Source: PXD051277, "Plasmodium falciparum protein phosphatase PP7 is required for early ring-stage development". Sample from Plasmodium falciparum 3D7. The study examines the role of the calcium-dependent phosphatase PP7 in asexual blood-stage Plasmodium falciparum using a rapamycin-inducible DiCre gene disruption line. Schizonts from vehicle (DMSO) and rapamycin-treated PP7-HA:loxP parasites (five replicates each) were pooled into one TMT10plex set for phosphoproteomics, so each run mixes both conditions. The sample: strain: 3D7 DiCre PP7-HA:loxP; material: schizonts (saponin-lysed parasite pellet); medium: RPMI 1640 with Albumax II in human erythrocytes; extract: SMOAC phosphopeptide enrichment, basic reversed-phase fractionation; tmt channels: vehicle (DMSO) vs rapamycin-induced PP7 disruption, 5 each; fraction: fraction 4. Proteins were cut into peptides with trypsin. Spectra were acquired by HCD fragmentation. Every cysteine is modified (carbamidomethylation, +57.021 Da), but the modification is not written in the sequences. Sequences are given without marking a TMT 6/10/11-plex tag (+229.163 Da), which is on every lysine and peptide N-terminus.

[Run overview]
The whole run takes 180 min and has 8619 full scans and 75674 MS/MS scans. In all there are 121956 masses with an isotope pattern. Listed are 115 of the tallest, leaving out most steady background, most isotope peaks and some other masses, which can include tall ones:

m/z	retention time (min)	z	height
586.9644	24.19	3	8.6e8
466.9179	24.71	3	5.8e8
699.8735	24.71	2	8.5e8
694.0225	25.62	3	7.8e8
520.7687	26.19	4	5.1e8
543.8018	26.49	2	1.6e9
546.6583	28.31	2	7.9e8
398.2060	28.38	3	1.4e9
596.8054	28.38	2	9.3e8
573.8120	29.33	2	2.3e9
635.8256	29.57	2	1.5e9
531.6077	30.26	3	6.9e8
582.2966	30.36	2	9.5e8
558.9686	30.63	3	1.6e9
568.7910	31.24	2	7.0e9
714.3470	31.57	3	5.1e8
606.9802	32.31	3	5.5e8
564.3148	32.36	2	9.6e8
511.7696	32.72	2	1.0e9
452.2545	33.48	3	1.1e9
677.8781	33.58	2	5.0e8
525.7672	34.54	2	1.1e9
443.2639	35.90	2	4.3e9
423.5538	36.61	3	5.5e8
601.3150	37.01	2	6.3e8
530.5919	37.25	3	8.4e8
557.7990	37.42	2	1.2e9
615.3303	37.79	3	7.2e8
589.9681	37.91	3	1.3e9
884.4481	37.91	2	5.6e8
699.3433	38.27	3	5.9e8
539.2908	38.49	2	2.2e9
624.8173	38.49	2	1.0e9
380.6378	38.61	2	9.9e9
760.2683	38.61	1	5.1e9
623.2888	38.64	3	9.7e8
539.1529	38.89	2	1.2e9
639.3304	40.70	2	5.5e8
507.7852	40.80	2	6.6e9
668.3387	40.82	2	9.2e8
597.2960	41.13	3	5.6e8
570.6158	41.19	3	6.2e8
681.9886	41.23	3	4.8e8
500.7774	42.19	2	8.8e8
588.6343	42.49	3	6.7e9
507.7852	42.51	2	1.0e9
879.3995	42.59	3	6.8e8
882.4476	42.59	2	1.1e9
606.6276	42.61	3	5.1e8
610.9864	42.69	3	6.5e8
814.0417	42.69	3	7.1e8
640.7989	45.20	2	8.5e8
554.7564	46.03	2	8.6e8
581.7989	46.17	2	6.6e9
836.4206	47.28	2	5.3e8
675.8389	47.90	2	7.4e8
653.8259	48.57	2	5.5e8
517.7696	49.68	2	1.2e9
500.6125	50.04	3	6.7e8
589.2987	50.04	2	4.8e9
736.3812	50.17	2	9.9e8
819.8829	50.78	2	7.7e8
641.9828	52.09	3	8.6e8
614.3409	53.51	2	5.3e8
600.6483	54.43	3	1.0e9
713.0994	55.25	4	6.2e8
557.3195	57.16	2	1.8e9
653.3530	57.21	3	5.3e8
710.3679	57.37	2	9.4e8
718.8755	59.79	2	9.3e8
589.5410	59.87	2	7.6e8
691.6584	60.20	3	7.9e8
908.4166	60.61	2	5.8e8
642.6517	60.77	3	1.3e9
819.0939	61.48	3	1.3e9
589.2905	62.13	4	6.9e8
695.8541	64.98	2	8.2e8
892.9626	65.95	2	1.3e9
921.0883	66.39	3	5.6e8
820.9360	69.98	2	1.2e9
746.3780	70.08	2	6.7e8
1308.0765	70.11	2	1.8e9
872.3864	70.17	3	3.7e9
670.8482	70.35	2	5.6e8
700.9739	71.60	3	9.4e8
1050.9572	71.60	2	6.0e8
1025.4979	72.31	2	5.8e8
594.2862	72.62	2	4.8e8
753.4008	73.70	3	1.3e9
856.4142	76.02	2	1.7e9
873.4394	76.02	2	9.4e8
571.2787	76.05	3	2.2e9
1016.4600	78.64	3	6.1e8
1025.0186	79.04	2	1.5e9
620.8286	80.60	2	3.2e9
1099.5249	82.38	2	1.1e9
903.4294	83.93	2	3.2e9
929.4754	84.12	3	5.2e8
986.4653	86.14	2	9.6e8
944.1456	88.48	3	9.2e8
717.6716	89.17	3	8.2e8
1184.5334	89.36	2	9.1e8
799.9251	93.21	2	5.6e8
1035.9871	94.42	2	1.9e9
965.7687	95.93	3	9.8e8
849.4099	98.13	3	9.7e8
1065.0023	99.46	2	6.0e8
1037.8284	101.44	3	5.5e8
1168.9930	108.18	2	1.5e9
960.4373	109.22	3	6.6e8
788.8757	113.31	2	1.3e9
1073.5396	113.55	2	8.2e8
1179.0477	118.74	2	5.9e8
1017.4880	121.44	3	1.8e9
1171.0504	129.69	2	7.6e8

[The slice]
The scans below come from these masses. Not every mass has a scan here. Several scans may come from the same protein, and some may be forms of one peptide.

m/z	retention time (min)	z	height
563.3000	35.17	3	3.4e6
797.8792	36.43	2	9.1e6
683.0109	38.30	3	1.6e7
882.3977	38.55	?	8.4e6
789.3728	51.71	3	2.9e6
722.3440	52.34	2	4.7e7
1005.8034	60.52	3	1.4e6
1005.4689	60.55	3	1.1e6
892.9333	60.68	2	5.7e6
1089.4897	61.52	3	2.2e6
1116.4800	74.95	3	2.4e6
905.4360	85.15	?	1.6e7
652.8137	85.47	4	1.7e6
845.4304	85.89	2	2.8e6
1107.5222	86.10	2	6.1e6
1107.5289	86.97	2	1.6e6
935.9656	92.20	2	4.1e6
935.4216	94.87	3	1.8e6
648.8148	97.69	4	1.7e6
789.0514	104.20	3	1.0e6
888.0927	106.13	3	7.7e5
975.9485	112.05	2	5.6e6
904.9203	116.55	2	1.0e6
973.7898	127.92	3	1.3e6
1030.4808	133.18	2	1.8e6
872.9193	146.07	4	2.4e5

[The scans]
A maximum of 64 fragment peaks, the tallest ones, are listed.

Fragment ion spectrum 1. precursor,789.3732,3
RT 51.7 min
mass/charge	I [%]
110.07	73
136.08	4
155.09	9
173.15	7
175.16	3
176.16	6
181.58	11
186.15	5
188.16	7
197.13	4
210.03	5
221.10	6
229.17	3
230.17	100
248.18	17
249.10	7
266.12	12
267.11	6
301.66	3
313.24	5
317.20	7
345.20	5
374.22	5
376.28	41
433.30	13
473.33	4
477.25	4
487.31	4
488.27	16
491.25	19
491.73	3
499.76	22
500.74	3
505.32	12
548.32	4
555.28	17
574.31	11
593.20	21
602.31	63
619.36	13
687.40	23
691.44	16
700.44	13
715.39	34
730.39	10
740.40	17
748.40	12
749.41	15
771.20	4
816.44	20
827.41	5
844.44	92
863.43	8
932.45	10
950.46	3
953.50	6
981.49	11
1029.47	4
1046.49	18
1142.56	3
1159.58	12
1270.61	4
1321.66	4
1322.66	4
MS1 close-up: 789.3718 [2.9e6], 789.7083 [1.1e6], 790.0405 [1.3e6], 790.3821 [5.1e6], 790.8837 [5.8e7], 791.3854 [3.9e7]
Best hit: SGNNLEHQLNS[+79.9663]DENEK, probability 0.99
From: Uncharacterized protein (PF3D7_0504800, C0H4C4)
Ion assignments: 110.07 -> immonium H, 230.17 -> tag ion, 249.10 -> internal EH-H2O, 266.12 -> internal HQ, 267.11 -> internal EH, 317.20 -> b1, 374.22 -> b2, 376.28 -> y1, 487.31 -> y2-H2O, 488.27 -> b3, 491.25 -> b7(2+), 505.32 -> y2, 555.28 -> b8(2+), 574.31 -> a4, 602.31 -> b4, 619.36 -> y3, 687.40 -> a5, 715.39 -> b5, 730.39 -> y4-H2O, 748.40 -> y4, 816.44 -> a6, 827.41 -> b6-NH3, 844.44 -> b6, 863.43 -> y5, 932.45 -> y6-H3PO4, 953.50 -> a7, 981.49 -> b7, 1046.49 -> y7-H3PO4, 1159.58 -> y8-H3PO4

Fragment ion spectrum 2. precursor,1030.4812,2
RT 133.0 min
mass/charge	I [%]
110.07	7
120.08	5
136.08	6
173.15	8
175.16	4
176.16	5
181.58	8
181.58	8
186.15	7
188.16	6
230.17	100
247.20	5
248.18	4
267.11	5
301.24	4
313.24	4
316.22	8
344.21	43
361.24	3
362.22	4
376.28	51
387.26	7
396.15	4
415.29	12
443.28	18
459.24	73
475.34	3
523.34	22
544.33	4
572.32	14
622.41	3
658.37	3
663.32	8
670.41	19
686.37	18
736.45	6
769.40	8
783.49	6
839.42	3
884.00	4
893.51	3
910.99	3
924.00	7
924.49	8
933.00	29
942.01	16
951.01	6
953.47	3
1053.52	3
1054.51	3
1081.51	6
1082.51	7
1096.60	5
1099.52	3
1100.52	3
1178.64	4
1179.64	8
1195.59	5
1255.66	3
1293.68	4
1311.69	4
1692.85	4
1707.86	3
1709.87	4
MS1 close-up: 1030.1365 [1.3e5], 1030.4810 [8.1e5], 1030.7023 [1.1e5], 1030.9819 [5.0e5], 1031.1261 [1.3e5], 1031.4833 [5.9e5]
Best hit: NDINT[+79.9663]S[+79.9663]NEIFFK, probability 0.99
From: Rhoptry surface protein CERLI2 (CERLI2, Q8I1X7)
Ion assignments: 120.08 -> immonium F, 230.17 -> tag ion, 316.22 -> a1, 344.21 -> b1, 376.28 -> y1, 459.24 -> b2, 523.34 -> y2, 544.33 -> a3, 572.32 -> b3, 658.37 -> a4, 670.41 -> y3, 686.37 -> b4, 769.40 -> b5-H3PO4, 783.49 -> y4

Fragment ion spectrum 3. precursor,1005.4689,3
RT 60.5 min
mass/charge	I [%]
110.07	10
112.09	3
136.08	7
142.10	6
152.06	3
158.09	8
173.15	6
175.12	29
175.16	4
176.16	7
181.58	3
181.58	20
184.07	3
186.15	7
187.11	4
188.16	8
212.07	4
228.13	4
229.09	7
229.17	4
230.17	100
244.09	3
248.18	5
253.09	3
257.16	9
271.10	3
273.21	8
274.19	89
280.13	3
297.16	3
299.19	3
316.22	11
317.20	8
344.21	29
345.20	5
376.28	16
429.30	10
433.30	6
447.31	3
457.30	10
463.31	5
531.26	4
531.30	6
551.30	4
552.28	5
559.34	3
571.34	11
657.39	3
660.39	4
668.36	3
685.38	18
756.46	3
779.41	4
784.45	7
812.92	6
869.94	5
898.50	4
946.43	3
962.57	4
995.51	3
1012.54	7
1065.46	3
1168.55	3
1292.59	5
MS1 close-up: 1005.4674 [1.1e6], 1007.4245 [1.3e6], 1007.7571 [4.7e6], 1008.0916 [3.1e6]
Best hit: NINNVNNINRNDNINSS[+79.9663]NEYDVR, probability 0.50 / NINNVNNINRNDNINS[+79.9663]SNEYDVR, probability 0.45
From: Uncharacterized protein (PF3D7_0504800, C0H4C4)
Ion assignments, assuming the first: 112.09 -> immonium R-NH3, 136.08 -> immonium Y, 158.09 -> y1-NH3, 175.12 -> y1, 228.13 -> internal IN, 229.09 -> internal NN, 230.17 -> tag ion, 244.09 -> internal NE, 257.16 -> y2-NH3, 274.19 -> y2, 316.22 -> a1, 344.21 -> b1, 429.30 -> a2, 457.30 -> b2, 552.28 -> y4, 571.34 -> b3, 657.39 -> a4, 668.36 -> b4-NH3, 685.38 -> b4, 756.46 -> a5, 784.45 -> b5, 812.92 -> b12(2+), 869.94 -> b13(2+), 898.50 -> b6, 995.51 -> b7-NH3, 1012.54 -> b7, 1065.46 -> y9-H3PO4, 1292.59 -> y11-H3PO4

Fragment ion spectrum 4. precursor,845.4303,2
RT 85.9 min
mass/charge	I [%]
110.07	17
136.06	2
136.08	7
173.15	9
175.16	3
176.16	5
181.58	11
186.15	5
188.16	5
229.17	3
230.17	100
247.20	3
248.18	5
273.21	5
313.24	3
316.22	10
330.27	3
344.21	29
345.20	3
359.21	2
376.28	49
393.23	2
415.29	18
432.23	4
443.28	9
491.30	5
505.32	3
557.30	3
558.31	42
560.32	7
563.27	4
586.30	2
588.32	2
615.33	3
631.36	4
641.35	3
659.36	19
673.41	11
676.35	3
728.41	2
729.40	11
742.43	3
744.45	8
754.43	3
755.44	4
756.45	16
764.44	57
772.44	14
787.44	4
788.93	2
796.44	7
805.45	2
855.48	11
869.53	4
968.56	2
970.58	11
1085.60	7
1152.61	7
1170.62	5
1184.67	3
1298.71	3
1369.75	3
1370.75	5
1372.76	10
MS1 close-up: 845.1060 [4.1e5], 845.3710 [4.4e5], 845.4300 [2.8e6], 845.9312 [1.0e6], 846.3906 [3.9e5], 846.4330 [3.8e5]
Best hit: NVDTLM[+15.9949]LS[+79.9663]DK, probability 0.99
From: Uncharacterized protein (PF3D7_0504800, C0H4C4)
Ion assignments: 230.17 -> tag ion, 316.22 -> a1, 344.21 -> b1, 376.28 -> y1, 415.29 -> a2, 443.28 -> b2, 491.30 -> y2, 558.31 -> b3, 560.32 -> y3-H3PO4, 631.36 -> a4, 641.35 -> b4-H2O, 659.36 -> b4, 673.41 -> y4-H3PO4, 744.45 -> a5, 754.43 -> b5-H2O, 772.44 -> b5, 796.44 -> parent-H3PO4(2+), 855.48 -> b6-CH4SO, 968.56 -> b7-CH4SO

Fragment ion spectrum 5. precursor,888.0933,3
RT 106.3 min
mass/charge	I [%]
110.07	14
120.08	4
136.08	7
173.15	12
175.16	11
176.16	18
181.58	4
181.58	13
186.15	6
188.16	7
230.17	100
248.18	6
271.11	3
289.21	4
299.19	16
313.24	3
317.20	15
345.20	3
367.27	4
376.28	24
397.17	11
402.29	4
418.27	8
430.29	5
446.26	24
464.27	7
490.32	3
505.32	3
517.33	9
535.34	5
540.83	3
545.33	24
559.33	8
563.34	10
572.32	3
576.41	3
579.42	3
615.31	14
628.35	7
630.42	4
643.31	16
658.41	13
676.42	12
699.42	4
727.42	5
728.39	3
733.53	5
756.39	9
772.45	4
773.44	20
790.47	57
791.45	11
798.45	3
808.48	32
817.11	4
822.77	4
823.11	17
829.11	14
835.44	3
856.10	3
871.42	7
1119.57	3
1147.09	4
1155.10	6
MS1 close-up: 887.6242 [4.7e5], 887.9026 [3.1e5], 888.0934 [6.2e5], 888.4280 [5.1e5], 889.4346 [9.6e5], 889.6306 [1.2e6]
Best hit: unassigned

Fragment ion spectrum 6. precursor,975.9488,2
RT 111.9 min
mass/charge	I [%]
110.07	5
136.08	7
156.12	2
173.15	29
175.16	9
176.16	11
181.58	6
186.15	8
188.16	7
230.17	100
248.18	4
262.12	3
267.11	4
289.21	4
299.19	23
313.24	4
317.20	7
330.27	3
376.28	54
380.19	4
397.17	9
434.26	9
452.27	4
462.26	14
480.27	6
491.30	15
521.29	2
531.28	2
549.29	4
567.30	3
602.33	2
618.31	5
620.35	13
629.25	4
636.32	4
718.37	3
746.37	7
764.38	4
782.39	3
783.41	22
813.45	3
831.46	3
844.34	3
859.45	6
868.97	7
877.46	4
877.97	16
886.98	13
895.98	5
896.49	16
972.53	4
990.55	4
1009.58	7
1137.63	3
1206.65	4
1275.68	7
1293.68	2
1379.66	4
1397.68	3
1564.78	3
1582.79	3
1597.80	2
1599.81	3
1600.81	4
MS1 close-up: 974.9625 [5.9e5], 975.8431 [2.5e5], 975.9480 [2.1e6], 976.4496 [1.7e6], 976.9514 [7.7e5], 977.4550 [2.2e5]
Best hit: S[+79.9663]YSS[+79.9663]QLLYEDK, probability 0.85 / SYS[+79.9663]S[+79.9663]QLLYEDK, probability 0.15
From: Uncharacterized protein (PF3D7_0504800, C0H4C4)
Ion assignments, assuming the first: 136.08 -> immonium Y, 230.17 -> tag ion, 376.28 -> y1, 397.17 -> b1, 462.26 -> b2-H3PO4, 491.30 -> y2, 549.29 -> b3-H3PO4, 602.33 -> y3-H2O, 620.35 -> y3, 629.25 -> b3-H2O, 783.41 -> y4, 844.34 -> b5-H3PO4, 896.49 -> y5, 1009.58 -> y6, 1137.63 -> y7, 1206.65 -> y8-H3PO4, 1293.68 -> y9-H3PO4

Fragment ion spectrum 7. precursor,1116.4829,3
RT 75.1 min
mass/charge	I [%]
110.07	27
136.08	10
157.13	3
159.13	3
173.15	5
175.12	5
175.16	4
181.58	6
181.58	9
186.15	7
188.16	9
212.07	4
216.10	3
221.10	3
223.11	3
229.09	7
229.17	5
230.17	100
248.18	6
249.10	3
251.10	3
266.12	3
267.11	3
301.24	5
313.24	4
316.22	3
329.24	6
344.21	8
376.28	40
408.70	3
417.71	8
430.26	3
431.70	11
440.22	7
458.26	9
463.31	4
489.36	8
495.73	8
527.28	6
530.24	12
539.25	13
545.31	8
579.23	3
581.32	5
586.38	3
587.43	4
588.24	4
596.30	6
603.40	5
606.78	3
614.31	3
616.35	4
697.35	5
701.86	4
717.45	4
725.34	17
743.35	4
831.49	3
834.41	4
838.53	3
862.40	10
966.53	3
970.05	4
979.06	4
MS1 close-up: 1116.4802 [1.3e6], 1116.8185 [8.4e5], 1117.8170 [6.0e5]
Best hit: NNS[+79.9663]SEHQS[+79.9663]YVNNISYDNCNNNIK at M+1, probability 0.50 / NNSS[+79.9663]EHQS[+79.9663]YVNNISYDNCNNNIK at M+1, probability 0.20 / NNS[+79.9663]SEHQSYVNNIS[+79.9663]YDNCNNNIK at M+1, probability 0.05 / NNS[+79.9663]SEHQSY[+79.9663]VNNISYDNCNNNIK at M+1, probability 0.05
From: Uncharacterized protein (PF3D7_0504800, C0H4C4)
Ion assignments, assuming the first: 110.07 -> immonium H, 136.08 -> immonium Y, 230.17 -> tag ion, 316.22 -> a1, 344.21 -> b1, 376.28 -> y1, 430.26 -> a2, 458.26 -> b2, 489.36 -> y2, 527.28 -> b3-H3PO4, 586.38 -> y3-NH3, 588.24 -> b8-H3PO4(2+), 603.40 -> y3, 614.31 -> b4-H3PO4, 717.45 -> y4, 743.35 -> b5-H3PO4, 831.49 -> y5

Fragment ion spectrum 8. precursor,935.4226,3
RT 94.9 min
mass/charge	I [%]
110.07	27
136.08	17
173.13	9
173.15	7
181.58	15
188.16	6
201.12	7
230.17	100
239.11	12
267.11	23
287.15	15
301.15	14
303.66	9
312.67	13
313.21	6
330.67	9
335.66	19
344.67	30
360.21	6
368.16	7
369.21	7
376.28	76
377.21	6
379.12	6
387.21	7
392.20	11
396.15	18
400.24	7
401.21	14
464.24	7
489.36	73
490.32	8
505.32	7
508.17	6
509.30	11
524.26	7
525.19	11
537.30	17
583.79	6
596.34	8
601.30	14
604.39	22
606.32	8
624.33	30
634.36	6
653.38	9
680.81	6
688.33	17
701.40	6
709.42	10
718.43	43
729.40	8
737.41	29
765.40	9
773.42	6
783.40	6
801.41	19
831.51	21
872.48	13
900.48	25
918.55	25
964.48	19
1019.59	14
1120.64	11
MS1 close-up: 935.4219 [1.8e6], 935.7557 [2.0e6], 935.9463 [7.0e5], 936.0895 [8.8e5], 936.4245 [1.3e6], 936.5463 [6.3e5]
Best hit: M[+15.9949]SHSLYT[+79.9663]S[+79.9663]NEETTSLNDLK, probability 0.95
From: Uncharacterized protein (PF3D7_0504800, C0H4C4)
Ion assignments: 110.07 -> immonium H, 136.08 -> immonium Y, 173.13 -> internal SL-CO, 201.12 -> internal SL, 230.17 -> tag ion, 301.15 -> b3(2+), 335.66 -> b4-H2O(2+), 344.67 -> b4(2+), 376.28 -> y1, 377.21 -> b1, 392.20 -> b5-H2O(2+), 400.24 -> b2-CH4SO, 401.21 -> b5(2+), 464.24 -> b2, 489.36 -> y2, 524.26 -> b7-H3PO4(2+), 537.30 -> b3-CH4SO, 601.30 -> b3, 604.39 -> y3, 624.33 -> b4-CH4SO, 688.33 -> b4, 701.40 -> y4-NH3, 718.43 -> y4, 737.41 -> b5-CH4SO, 773.42 -> a5, 783.40 -> b5-H2O, 801.41 -> b5, 831.51 -> y5, 900.48 -> b6-CH4SO, 918.55 -> y6, 964.48 -> b6, 1019.59 -> y7, 1120.64 -> y8

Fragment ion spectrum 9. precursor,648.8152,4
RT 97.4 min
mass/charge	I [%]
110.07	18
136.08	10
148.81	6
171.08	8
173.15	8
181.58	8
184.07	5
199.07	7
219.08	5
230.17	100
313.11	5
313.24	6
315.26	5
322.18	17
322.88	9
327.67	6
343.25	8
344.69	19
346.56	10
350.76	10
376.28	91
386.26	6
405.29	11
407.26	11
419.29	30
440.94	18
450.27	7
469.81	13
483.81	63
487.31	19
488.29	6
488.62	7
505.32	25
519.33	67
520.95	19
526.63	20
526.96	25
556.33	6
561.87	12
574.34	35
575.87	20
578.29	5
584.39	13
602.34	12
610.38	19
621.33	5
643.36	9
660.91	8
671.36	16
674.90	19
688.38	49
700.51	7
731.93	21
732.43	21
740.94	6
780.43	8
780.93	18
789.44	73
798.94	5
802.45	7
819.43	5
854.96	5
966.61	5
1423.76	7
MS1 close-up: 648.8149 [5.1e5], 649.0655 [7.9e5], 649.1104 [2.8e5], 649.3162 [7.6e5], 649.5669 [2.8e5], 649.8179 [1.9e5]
Best hit: IKHEAIS[+79.9663]ENDMNS[+79.9663]EK, probability 0.99
From: Uncharacterized protein (PF3D7_0504800, C0H4C4)
Ion assignments: 110.07 -> immonium H, 230.17 -> tag ion, 315.26 -> a1, 322.88 -> b4(3+), 343.25 -> b1, 344.69 -> y4-H3PO4(2+), 346.56 -> b5(3+), 350.76 -> b2(2+), 376.28 -> y1, 419.29 -> b3(2+), 483.81 -> b4(2+), 487.31 -> y2-H2O, 488.29 -> y2-NH3, 505.32 -> y2, 519.33 -> b5(2+), 574.34 -> y3-H3PO4, 575.87 -> b6(2+), 610.38 -> b7-H3PO4(2+), 674.90 -> b8-H3PO4(2+), 688.38 -> y4-H3PO4, 700.51 -> b2, 731.93 -> b9-H3PO4(2+), 732.43 -> b9-H3PO4(2+)+i, 789.44 -> b10-H3PO4(2+), 819.43 -> y5-H3PO4, 854.96 -> b11-H3PO4(2+), 966.61 -> b4

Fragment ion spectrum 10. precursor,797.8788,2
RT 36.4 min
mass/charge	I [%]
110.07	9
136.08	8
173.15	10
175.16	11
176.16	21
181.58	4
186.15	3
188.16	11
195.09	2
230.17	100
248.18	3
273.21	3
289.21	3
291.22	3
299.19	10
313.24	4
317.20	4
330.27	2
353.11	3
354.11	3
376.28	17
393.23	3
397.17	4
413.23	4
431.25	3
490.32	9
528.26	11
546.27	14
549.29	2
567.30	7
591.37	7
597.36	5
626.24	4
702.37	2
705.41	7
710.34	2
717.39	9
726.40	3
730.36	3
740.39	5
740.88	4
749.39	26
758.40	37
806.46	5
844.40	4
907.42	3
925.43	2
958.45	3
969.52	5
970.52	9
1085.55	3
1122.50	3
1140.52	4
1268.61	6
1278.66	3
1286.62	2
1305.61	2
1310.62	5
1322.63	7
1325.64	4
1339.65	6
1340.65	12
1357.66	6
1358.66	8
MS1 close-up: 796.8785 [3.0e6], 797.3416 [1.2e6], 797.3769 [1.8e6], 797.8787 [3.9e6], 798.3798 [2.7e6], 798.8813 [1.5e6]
Best hit: S[+79.9663]NDYTNTNK, probability 0.65 / SNDY[+79.9663]TNTNK, probability 0.30
From: Transcription initiation factor IIF subunit beta, putative (PF3D7_1144600, Q8IHS1)
Ion assignments, assuming the first: 136.08 -> immonium Y, 230.17 -> tag ion, 376.28 -> y1, 397.17 -> b1, 413.23 -> b2-H3PO4, 490.32 -> y2, 528.26 -> b3-H3PO4, 591.37 -> y3, 626.24 -> b3, 705.41 -> y4, 806.46 -> y5, 969.52 -> y6

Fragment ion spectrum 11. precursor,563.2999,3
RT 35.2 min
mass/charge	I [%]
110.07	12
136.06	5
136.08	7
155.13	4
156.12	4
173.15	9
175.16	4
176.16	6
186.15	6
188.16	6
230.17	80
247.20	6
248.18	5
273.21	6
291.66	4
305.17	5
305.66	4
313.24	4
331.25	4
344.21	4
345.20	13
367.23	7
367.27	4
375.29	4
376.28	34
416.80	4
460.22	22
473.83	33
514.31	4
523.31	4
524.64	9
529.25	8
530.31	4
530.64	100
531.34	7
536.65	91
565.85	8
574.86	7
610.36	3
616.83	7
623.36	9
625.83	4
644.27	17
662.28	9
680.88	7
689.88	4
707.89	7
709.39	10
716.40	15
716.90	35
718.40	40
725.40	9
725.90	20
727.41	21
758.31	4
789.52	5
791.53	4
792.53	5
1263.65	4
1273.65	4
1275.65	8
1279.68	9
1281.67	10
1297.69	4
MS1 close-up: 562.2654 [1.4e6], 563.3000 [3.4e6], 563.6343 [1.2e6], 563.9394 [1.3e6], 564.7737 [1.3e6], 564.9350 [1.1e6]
Best hit: DDS[+79.9663]DNVKK, probability 0.99
From: Transcription initiation factor IIF subunit beta, putative (PF3D7_1144600, Q8IHS1)
Ion assignments: 230.17 -> tag ion, 345.20 -> b1, 367.27 -> y2(2+), 376.28 -> y1, 416.80 -> y3(2+), 460.22 -> b2, 473.83 -> y4(2+), 529.25 -> b3-H3PO4, 530.64 -> parent-H3PO4(3+), 531.34 -> y5(2+), 565.85 -> y6-H3PO4(2+), 623.36 -> y7-H3PO4(2+), 644.27 -> b4-H3PO4, 758.31 -> b5-H3PO4

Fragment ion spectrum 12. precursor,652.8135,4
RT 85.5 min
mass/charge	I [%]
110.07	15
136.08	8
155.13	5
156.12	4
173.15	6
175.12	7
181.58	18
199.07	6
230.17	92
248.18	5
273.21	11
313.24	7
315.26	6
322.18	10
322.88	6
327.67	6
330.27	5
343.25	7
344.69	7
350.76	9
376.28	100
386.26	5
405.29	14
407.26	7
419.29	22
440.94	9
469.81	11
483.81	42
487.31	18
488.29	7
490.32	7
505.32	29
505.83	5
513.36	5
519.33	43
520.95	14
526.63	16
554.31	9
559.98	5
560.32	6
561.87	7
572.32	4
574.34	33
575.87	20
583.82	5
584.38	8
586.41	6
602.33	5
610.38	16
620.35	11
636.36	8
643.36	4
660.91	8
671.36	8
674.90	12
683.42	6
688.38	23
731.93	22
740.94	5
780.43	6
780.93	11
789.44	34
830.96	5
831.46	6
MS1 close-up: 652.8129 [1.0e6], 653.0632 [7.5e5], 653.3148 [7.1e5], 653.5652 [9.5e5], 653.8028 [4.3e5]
Relative to scan 9, this peptide measures about 15.99 Da heavier. Shared peaks include scan 9's b2(2+), b3(2+), b4(2+), b4(3+), b5(2+), b6(2+), y1 and y2.
Best hit: IKHEAIS[+79.9663]ENDM[+15.9949]NS[+79.9663]EK, probability 0.99
From: Uncharacterized protein (PF3D7_0504800, C0H4C4)
Ion assignments: 110.07 -> immonium H, 230.17 -> tag ion, 315.26 -> a1, 322.88 -> b4(3+), 343.25 -> b1, 344.69 -> y4-H3PO4(2+), 350.76 -> b2(2+), 376.28 -> y1, 419.29 -> b3(2+), 483.81 -> b4(2+), 487.31 -> y2-H2O, 488.29 -> y2-NH3, 505.32 -> y2, 519.33 -> b5(2+), 574.34 -> y3-H3PO4, 575.87 -> b6(2+), 610.38 -> b7-H3PO4(2+), 674.90 -> b8-H3PO4(2+), 688.38 -> y4-H3PO4, 731.93 -> b9-H3PO4(2+), 789.44 -> b10-H3PO4(2+)

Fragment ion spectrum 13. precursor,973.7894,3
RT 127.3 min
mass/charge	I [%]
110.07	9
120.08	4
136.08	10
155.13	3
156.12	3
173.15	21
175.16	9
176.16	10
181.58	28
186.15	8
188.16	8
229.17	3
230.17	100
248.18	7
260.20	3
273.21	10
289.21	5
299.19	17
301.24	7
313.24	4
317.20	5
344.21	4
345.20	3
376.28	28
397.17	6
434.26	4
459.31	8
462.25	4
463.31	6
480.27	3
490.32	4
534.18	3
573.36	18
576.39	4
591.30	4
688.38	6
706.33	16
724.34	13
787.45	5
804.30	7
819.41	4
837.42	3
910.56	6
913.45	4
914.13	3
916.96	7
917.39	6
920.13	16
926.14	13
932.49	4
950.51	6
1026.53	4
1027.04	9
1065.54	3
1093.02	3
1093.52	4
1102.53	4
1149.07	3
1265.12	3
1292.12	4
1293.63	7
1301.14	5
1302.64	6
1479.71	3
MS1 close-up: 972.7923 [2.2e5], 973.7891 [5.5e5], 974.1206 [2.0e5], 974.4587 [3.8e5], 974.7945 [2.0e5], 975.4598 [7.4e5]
Best hit: S[+79.9663]YEDILTCTIERDYVDNM[+15.9949]K, probability 0.80 / SYEDILTCTIERDY[+79.9663]VDNM[+15.9949]K, probability 0.05
From: Uncharacterized protein (PF3D7_0504800, C0H4C4)
Ion assignments, assuming the first: 136.08 -> immonium Y, 230.17 -> tag ion, 376.28 -> y1, 397.17 -> b1, 459.31 -> y2-CH4SO, 462.25 -> b2-H3PO4, 573.36 -> y3-CH4SO, 591.30 -> b3-H3PO4, 688.38 -> y4-CH4SO, 706.33 -> b4-H3PO4, 787.45 -> y5-CH4SO, 804.30 -> b4, 819.41 -> b5-H3PO4, 917.39 -> b5, 932.49 -> b6-H3PO4, 950.51 -> y6-CH4SO, 1065.54 -> y7-CH4SO, 1093.02 -> b16-H3PO4(2+), 1093.52 -> b16-H3PO4(2+)+i

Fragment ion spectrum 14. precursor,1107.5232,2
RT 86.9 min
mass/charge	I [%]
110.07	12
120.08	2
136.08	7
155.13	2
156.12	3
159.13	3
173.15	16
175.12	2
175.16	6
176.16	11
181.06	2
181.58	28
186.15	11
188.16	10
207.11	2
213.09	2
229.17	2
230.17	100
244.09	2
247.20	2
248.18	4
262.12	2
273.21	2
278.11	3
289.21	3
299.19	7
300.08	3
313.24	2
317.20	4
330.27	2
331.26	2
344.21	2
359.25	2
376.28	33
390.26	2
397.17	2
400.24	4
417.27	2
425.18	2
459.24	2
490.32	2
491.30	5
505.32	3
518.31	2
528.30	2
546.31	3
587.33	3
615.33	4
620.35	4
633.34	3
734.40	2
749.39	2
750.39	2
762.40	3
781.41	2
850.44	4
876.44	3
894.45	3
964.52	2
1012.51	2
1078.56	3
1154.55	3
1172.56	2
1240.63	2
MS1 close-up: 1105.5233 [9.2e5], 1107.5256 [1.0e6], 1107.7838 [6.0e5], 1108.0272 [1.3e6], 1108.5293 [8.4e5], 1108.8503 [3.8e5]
Best hit: STQSFNY[+79.9663]NITEEDK, probability 0.85 / STQS[+79.9663]FNYNITEEDK, probability 0.10
From: Uncharacterized protein (PF3D7_0504800, C0H4C4)
Ion assignments, assuming the first: 120.08 -> immonium F, 136.08 -> immonium Y, 230.17 -> tag ion, 289.21 -> a1, 317.20 -> b1, 359.25 -> y1-NH3, 376.28 -> y1, 390.26 -> a2, 400.24 -> b2-H2O, 491.30 -> y2, 518.31 -> a3, 528.30 -> b3-H2O, 546.31 -> b3, 615.33 -> b4-H2O, 620.35 -> y3, 633.34 -> b4, 749.39 -> y4, 762.40 -> b5-H2O, 850.44 -> y5, 876.44 -> b6-H2O, 894.45 -> b6

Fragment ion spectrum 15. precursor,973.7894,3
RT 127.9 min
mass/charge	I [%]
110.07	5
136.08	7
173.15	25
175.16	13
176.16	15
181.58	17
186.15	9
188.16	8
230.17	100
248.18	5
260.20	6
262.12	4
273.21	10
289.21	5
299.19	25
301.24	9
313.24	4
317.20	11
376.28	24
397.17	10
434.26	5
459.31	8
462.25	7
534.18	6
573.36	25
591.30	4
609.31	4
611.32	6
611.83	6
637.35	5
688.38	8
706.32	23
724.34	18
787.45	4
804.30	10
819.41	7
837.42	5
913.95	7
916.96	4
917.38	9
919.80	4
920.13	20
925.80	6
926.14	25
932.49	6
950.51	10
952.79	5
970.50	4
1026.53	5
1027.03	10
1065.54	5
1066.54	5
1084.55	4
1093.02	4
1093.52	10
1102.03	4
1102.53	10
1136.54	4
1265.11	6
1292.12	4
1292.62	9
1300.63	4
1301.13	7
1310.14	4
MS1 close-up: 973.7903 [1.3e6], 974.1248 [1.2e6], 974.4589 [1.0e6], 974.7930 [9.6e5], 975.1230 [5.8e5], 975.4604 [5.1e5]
Best hit: S[+79.9663]YEDILTCTIERDYVDNM[+15.9949]K, probability 0.85
From: Uncharacterized protein (PF3D7_0504800, C0H4C4)
Ion assignments: 136.08 -> immonium Y, 230.17 -> tag ion, 376.28 -> y1, 397.17 -> b1, 459.31 -> y2-CH4SO, 462.25 -> b2-H3PO4, 573.36 -> y3-CH4SO, 591.30 -> b3-H3PO4, 637.35 -> y3, 688.38 -> y4-CH4SO, 706.32 -> b4-H3PO4, 787.45 -> y5-CH4SO, 804.30 -> b4, 819.41 -> b5-H3PO4, 917.38 -> b5, 932.49 -> b6-H3PO4, 950.51 -> y6-CH4SO, 1065.54 -> y7-CH4SO, 1066.54 -> y7-CH4SO+i, 1093.02 -> b16-H3PO4(2+), 1093.52 -> b16-H3PO4(2+)+i

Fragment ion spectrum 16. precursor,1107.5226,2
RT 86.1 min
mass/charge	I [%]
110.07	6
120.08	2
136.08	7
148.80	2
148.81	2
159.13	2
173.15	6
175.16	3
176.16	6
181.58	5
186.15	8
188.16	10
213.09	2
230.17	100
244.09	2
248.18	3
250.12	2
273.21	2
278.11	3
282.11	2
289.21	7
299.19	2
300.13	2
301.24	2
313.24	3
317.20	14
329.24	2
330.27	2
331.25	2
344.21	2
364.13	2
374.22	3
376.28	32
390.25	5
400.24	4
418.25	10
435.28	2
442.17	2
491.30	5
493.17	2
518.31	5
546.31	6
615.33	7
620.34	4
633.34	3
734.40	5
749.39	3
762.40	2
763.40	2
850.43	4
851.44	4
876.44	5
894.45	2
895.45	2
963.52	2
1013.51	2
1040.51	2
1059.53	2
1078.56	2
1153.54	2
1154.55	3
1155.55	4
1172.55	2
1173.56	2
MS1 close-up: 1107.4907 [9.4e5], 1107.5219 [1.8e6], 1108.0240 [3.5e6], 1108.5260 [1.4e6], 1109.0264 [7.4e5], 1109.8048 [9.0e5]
Same precursor as scan 14. Shared peaks include scan 14's b3, b4, b6, y1, y2, y3, y4 and y5.
Best hit: STQSFNY[+79.9663]NITEEDK, probability 0.60 / STQS[+79.9663]FNYNITEEDK, probability 0.35
From: Uncharacterized protein (PF3D7_0504800, C0H4C4)
Ion assignments, assuming the first: 120.08 -> immonium F, 136.08 -> immonium Y, 230.17 -> tag ion, 289.21 -> a1, 317.20 -> b1, 376.28 -> y1, 390.25 -> a2, 400.24 -> b2-H2O, 418.25 -> b2, 491.30 -> y2, 518.31 -> a3, 546.31 -> b3, 615.33 -> b4-H2O, 620.34 -> y3, 633.34 -> b4, 749.39 -> y4, 762.40 -> b5-H2O, 850.43 -> y5, 851.44 -> y5+i, 876.44 -> b6-H2O, 894.45 -> b6, 963.52 -> y6

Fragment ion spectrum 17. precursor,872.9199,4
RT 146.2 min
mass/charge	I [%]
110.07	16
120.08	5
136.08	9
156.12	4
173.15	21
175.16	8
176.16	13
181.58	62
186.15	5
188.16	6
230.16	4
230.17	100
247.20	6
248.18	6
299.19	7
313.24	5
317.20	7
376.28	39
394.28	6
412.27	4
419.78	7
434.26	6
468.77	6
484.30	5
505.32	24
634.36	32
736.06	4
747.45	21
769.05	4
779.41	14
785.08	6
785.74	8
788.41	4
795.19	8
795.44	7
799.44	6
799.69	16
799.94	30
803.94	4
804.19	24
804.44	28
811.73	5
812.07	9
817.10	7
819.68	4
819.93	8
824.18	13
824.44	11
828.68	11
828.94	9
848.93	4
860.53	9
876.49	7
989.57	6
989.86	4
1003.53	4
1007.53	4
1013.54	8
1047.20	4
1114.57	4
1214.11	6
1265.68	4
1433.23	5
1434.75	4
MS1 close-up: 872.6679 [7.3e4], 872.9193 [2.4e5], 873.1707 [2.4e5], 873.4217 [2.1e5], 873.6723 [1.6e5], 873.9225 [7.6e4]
Best hit: S[+79.9663]LKS[+79.9663]EYS[+79.9663]EDKEFEELIEEK, probability 0.70 / S[+79.9663]LKS[+79.9663]EY[+79.9663]SEDKEFEELIEEK, probability 0.20
From: Uncharacterized protein (PF3D7_0504800, C0H4C4)
Ion assignments, assuming the first: 120.08 -> immonium F, 136.08 -> immonium Y, 230.17 -> tag ion, 376.28 -> y1, 412.27 -> b2-H3PO4, 434.26 -> b3(2+), 468.77 -> b4-H3PO4(2+), 505.32 -> y2, 634.36 -> y3, 747.45 -> y4, 860.53 -> y5, 876.49 -> y10(2+), 989.57 -> y6, 1114.57 -> y14-H3PO4(2+), 1265.68 -> y8

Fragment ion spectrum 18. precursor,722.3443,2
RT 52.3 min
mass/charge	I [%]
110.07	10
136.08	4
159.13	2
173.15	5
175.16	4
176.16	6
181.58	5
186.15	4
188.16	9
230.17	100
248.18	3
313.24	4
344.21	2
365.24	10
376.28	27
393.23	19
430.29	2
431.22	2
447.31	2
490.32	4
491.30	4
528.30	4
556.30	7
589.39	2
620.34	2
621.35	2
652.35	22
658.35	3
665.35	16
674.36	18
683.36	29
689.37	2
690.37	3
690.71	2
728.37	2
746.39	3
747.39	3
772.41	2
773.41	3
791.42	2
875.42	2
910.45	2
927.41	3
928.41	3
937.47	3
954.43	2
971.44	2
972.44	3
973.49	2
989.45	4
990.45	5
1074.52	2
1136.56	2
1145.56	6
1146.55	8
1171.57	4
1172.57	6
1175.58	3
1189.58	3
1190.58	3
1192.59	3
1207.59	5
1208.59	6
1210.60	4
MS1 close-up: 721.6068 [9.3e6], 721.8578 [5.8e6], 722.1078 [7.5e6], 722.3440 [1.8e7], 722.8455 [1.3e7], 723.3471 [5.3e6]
Best hit: YYTS[+79.9663]EDK, probability 0.75 / YYT[+79.9663]SEDK, probability 0.20
From: Transcription initiation factor IIF subunit beta, putative (PF3D7_1144600, Q8IHS1)
Ion assignments, assuming the first: 136.08 -> immonium Y, 230.17 -> tag ion, 365.24 -> a1, 376.28 -> y1, 393.23 -> b1, 491.30 -> y2, 528.30 -> a2, 556.30 -> b2, 620.34 -> y3, 689.37 -> y4-H3PO4

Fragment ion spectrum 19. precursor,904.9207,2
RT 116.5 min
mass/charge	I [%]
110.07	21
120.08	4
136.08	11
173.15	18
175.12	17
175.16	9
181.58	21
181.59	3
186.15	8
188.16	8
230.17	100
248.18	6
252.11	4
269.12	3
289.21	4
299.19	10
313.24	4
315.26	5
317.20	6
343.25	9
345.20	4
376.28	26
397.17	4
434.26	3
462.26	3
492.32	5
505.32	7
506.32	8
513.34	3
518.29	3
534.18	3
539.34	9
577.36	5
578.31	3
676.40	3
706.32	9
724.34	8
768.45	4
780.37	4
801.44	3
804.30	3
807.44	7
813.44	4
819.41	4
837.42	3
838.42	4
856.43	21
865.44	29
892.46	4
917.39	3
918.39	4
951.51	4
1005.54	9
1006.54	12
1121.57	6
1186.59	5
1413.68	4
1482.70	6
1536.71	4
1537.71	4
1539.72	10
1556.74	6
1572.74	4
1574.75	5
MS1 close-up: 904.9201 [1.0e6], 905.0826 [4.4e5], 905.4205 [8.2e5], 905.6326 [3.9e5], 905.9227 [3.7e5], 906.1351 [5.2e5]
Against scan 15, this peptide measures about 1110.52 Da lighter. The peaks in common include scan 15's b1, b4 and b5.
Best hit: S[+79.9663]YEDILTCTIER, probability 0.90
From: Uncharacterized protein (PF3D7_0504800, C0H4C4)
Ion assignments: 136.08 -> immonium Y, 175.12 -> y1, 230.17 -> tag ion, 397.17 -> b1, 462.26 -> b2-H3PO4, 518.29 -> y4, 706.32 -> b4-H3PO4, 804.30 -> b4, 819.41 -> b5-H3PO4, 892.46 -> y7, 917.39 -> b5, 918.39 -> b5+i, 1005.54 -> y8

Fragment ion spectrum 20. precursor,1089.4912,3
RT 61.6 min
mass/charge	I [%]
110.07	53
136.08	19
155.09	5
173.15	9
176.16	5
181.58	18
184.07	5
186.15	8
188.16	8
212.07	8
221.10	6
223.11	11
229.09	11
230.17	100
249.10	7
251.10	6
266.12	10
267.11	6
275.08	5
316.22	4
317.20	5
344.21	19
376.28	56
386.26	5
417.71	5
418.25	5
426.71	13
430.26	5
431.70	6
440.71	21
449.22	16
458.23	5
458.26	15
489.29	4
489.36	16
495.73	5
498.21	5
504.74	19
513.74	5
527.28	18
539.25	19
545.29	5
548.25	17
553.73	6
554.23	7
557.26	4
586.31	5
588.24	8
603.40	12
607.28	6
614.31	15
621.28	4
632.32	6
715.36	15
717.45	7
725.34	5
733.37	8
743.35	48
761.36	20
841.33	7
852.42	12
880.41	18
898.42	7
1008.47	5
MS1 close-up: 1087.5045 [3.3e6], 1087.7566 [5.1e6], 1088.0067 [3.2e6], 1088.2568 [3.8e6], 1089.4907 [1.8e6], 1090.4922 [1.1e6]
Best hit: NNSS[+79.9663]EHQSYVNNISYDNCNNNIK, probability 0.75 / NNS[+79.9663]SEHQSYVNNISYDNCNNNIK, probability 0.15 / NNSSEHQS[+79.9663]YVNNISYDNCNNNIK, probability 0.10
From: Uncharacterized protein (PF3D7_0504800, C0H4C4)
Ion assignments, assuming the first: 110.07 -> immonium H, 136.08 -> immonium Y, 223.11 -> internal SY-CO, 229.09 -> internal NN, 230.17 -> tag ion, 249.10 -> internal EH-H2O, 251.10 -> internal SY, 266.12 -> internal HQ, 267.11 -> internal EH, 275.08 -> internal NC, 316.22 -> a1, 344.21 -> b1, 376.28 -> y1, 430.26 -> a2, 440.71 -> b6-H3PO4(2+), 458.26 -> b2, 489.36 -> y2, 504.74 -> b7-H3PO4(2+), 527.28 -> b3-H2O, 545.29 -> b3, 548.25 -> b8-H3PO4(2+), 553.73 -> b7(2+), 554.23 -> b7(2+)+i, 588.24 -> b8-H2O(2+), 603.40 -> y3, 614.31 -> b4-H3PO4, 717.45 -> y4, 743.35 -> b5-H3PO4, 841.33 -> b5, 880.41 -> b6-H3PO4, 1008.47 -> b7-H3PO4

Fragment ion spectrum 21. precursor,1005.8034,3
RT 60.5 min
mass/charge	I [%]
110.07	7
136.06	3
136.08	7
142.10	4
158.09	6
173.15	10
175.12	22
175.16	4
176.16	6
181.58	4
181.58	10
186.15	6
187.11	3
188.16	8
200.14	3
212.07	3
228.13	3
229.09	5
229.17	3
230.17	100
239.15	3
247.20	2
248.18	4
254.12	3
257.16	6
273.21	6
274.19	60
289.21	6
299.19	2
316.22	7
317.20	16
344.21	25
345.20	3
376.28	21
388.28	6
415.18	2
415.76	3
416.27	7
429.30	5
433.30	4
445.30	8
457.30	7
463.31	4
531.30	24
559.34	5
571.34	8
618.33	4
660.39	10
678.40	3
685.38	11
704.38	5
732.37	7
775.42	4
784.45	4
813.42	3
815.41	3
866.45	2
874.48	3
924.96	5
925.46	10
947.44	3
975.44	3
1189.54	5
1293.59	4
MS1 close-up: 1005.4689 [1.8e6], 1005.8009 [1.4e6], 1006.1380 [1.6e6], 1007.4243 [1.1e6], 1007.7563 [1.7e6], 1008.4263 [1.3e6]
Best hit: NINNVNNINRNDNINS[+79.9663]SNEYDVR at M+1, probability 0.45 / NINNVNNINRNDNINSS[+79.9663]NEYDVR at M+1, probability 0.40
From: Uncharacterized protein (PF3D7_0504800, C0H4C4), if the peptide is right
Ion assignments, assuming the first: 136.08 -> immonium Y, 158.09 -> y1-NH3, 175.12 -> y1, 230.17 -> tag ion, 257.16 -> y2-NH3, 274.19 -> y2, 316.22 -> a1, 344.21 -> b1, 429.30 -> a2, 457.30 -> b2, 571.34 -> b3, 685.38 -> b4, 784.45 -> b5

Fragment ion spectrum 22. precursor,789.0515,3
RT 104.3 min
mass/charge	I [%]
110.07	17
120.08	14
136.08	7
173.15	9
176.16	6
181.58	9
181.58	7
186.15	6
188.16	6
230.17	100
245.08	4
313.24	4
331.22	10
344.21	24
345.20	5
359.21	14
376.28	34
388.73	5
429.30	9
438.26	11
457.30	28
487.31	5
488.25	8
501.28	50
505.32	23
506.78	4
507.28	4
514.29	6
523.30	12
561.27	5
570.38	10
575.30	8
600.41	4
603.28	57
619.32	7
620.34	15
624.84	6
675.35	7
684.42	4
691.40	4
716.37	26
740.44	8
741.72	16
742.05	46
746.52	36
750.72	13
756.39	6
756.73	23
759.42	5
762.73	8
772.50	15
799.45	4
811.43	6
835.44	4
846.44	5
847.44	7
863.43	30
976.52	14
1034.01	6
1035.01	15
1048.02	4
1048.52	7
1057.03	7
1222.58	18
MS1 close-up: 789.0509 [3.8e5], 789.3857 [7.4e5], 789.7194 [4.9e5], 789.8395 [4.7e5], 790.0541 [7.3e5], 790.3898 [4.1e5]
Best hit: EEDIFLMDTS[+79.9663]VRDEK, probability 0.70 / EEDIFLMDT[+79.9663]SVRDEK, probability 0.25
From: Uncharacterized protein (PF3D7_0504800, C0H4C4)
Ion assignments, assuming the first: 120.08 -> immonium F, 230.17 -> tag ion, 331.22 -> a1, 359.21 -> b1, 376.28 -> y1, 388.73 -> y4(2+), 438.26 -> y5(2+), 487.31 -> y2-H2O, 488.25 -> b2, 505.32 -> y2, 523.30 -> y7-H3PO4(2+), 603.28 -> b3, 620.34 -> y3, 716.37 -> b4, 756.39 -> parent-H3PO4(3+), 759.42 -> y4-NH3, 835.44 -> a5, 863.43 -> b5, 976.52 -> b6, 1222.58 -> b8

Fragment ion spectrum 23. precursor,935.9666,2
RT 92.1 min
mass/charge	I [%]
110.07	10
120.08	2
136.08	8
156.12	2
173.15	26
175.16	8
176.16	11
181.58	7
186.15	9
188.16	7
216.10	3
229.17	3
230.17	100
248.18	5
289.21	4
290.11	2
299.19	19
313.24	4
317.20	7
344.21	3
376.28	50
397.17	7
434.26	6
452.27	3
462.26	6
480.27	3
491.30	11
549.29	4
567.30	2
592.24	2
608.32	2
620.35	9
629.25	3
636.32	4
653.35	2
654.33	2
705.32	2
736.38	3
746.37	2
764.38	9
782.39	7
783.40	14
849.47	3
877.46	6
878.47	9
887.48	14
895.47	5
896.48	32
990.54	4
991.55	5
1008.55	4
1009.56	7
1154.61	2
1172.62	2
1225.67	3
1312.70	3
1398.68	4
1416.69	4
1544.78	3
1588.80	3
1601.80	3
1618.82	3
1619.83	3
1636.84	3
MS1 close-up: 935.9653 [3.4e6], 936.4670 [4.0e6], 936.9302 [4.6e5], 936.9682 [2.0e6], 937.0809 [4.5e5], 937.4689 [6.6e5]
Against scan 6, the neutral mass is about 79.96 Da lighter. Recurring here: that scan's y1, y2, y3 and y4. Moved by the same mass: scan 6's b1 to 317.20.
Best hit: SYSS[+79.9663]QLLYEDK, probability 0.55 / S[+79.9663]YSSQLLYEDK, probability 0.20 / SYS[+79.9663]SQLLYEDK, probability 0.15 / SYSSQLLY[+79.9663]EDK, probability 0.05
From: Uncharacterized protein (PF3D7_0504800, C0H4C4)
Ion assignments, assuming the first: 136.08 -> immonium Y, 230.17 -> tag ion, 289.21 -> a1, 317.20 -> b1, 376.28 -> y1, 452.27 -> a2, 462.26 -> b2-H2O, 480.27 -> b2, 491.30 -> y2, 549.29 -> b3-H2O, 567.30 -> b3, 620.35 -> y3, 636.32 -> b4-H3PO4, 764.38 -> b5-H3PO4, 783.40 -> y4, 877.46 -> b6-H3PO4, 990.54 -> b7-H3PO4, 991.55 -> b7-H3PO4+i

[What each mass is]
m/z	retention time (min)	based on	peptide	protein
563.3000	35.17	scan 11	DDS[+79.9663]DNVKK	Transcription initiation factor IIF subunit beta, putative (Q8IHS1)
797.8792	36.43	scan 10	S[+79.9663]NDYTNTNK (site uncertain)	Transcription initiation factor IIF subunit beta, putative (Q8IHS1)
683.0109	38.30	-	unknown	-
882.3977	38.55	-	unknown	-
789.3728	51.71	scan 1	SGNNLEHQLNS[+79.9663]DENEK	Uncharacterized protein (C0H4C4)
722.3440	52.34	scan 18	YYTS[+79.9663]EDK (site uncertain)	Transcription initiation factor IIF subunit beta, putative (Q8IHS1)
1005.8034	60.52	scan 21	NINNVNNINRNDNINS[+79.9663]SNEYDVR at M+1 (only a guess)	Uncharacterized protein (C0H4C4), if the peptide is right
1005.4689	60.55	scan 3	NINNVNNINRNDNINSS[+79.9663]NEYDVR (site uncertain)	Uncharacterized protein (C0H4C4)
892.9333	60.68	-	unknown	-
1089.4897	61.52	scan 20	NNSS[+79.9663]EHQSYVNNISYDNCNNNIK (site uncertain)	Uncharacterized protein (C0H4C4)
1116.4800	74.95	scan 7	NNS[+79.9663]SEHQS[+79.9663]YVNNISYDNCNNNIK at M+1 (site uncertain)	Uncharacterized protein (C0H4C4)
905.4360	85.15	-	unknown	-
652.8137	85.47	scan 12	IKHEAIS[+79.9663]ENDM[+15.9949]NS[+79.9663]EK	Uncharacterized protein (C0H4C4)
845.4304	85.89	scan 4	NVDTLM[+15.9949]LS[+79.9663]DK	Uncharacterized protein (C0H4C4)
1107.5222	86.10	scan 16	STQSFNY[+79.9663]NITEEDK (site uncertain)	Uncharacterized protein (C0H4C4)
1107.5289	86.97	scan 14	STQSFNY[+79.9663]NITEEDK (site uncertain)	Uncharacterized protein (C0H4C4)
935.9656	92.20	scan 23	SYSS[+79.9663]QLLYEDK (site uncertain)	Uncharacterized protein (C0H4C4)
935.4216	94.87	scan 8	M[+15.9949]SHSLYT[+79.9663]S[+79.9663]NEETTSLNDLK	Uncharacterized protein (C0H4C4)
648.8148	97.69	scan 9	IKHEAIS[+79.9663]ENDMNS[+79.9663]EK	Uncharacterized protein (C0H4C4)
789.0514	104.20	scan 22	EEDIFLMDTS[+79.9663]VRDEK (site uncertain)	Uncharacterized protein (C0H4C4)
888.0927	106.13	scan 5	unknown	-
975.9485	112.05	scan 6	S[+79.9663]YSS[+79.9663]QLLYEDK (site uncertain)	Uncharacterized protein (C0H4C4)
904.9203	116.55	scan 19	S[+79.9663]YEDILTCTIER	Uncharacterized protein (C0H4C4)
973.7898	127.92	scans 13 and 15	S[+79.9663]YEDILTCTIERDYVDNM[+15.9949]K	Uncharacterized protein (C0H4C4)
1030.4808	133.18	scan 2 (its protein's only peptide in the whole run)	NDINT[+79.9663]S[+79.9663]NEIFFK	CERLI2 (rests on one peptide)
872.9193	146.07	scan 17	S[+79.9663]LKS[+79.9663]EYS[+79.9663]EDKEFEELIEEK (site uncertain)	Uncharacterized protein (C0H4C4)

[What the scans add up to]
- Scans 1, 3, 4, 6, 7, 8, 9, 12, 13, 14, 15, 16, 17, 19, 20, 22 and 23: 12 peptides of Uncharacterized protein (PF3D7_0504800, C0H4C4). These scans cover residues 127-145, 172-185, 307-321, 375-393, 525-550, 706-728, 1091-1100, 1127-1142, 1146-1164 and 1452-1474 of its 5639 residues. Scan 21 may belong here too.
- Scans 10, 11 and 18: 3 peptides of Transcription initiation factor IIF subunit beta, putative (PF3D7_1144600, Q8IHS1). These scans cover residues 65-72, 111-119 and 202-208 of its 317 residues.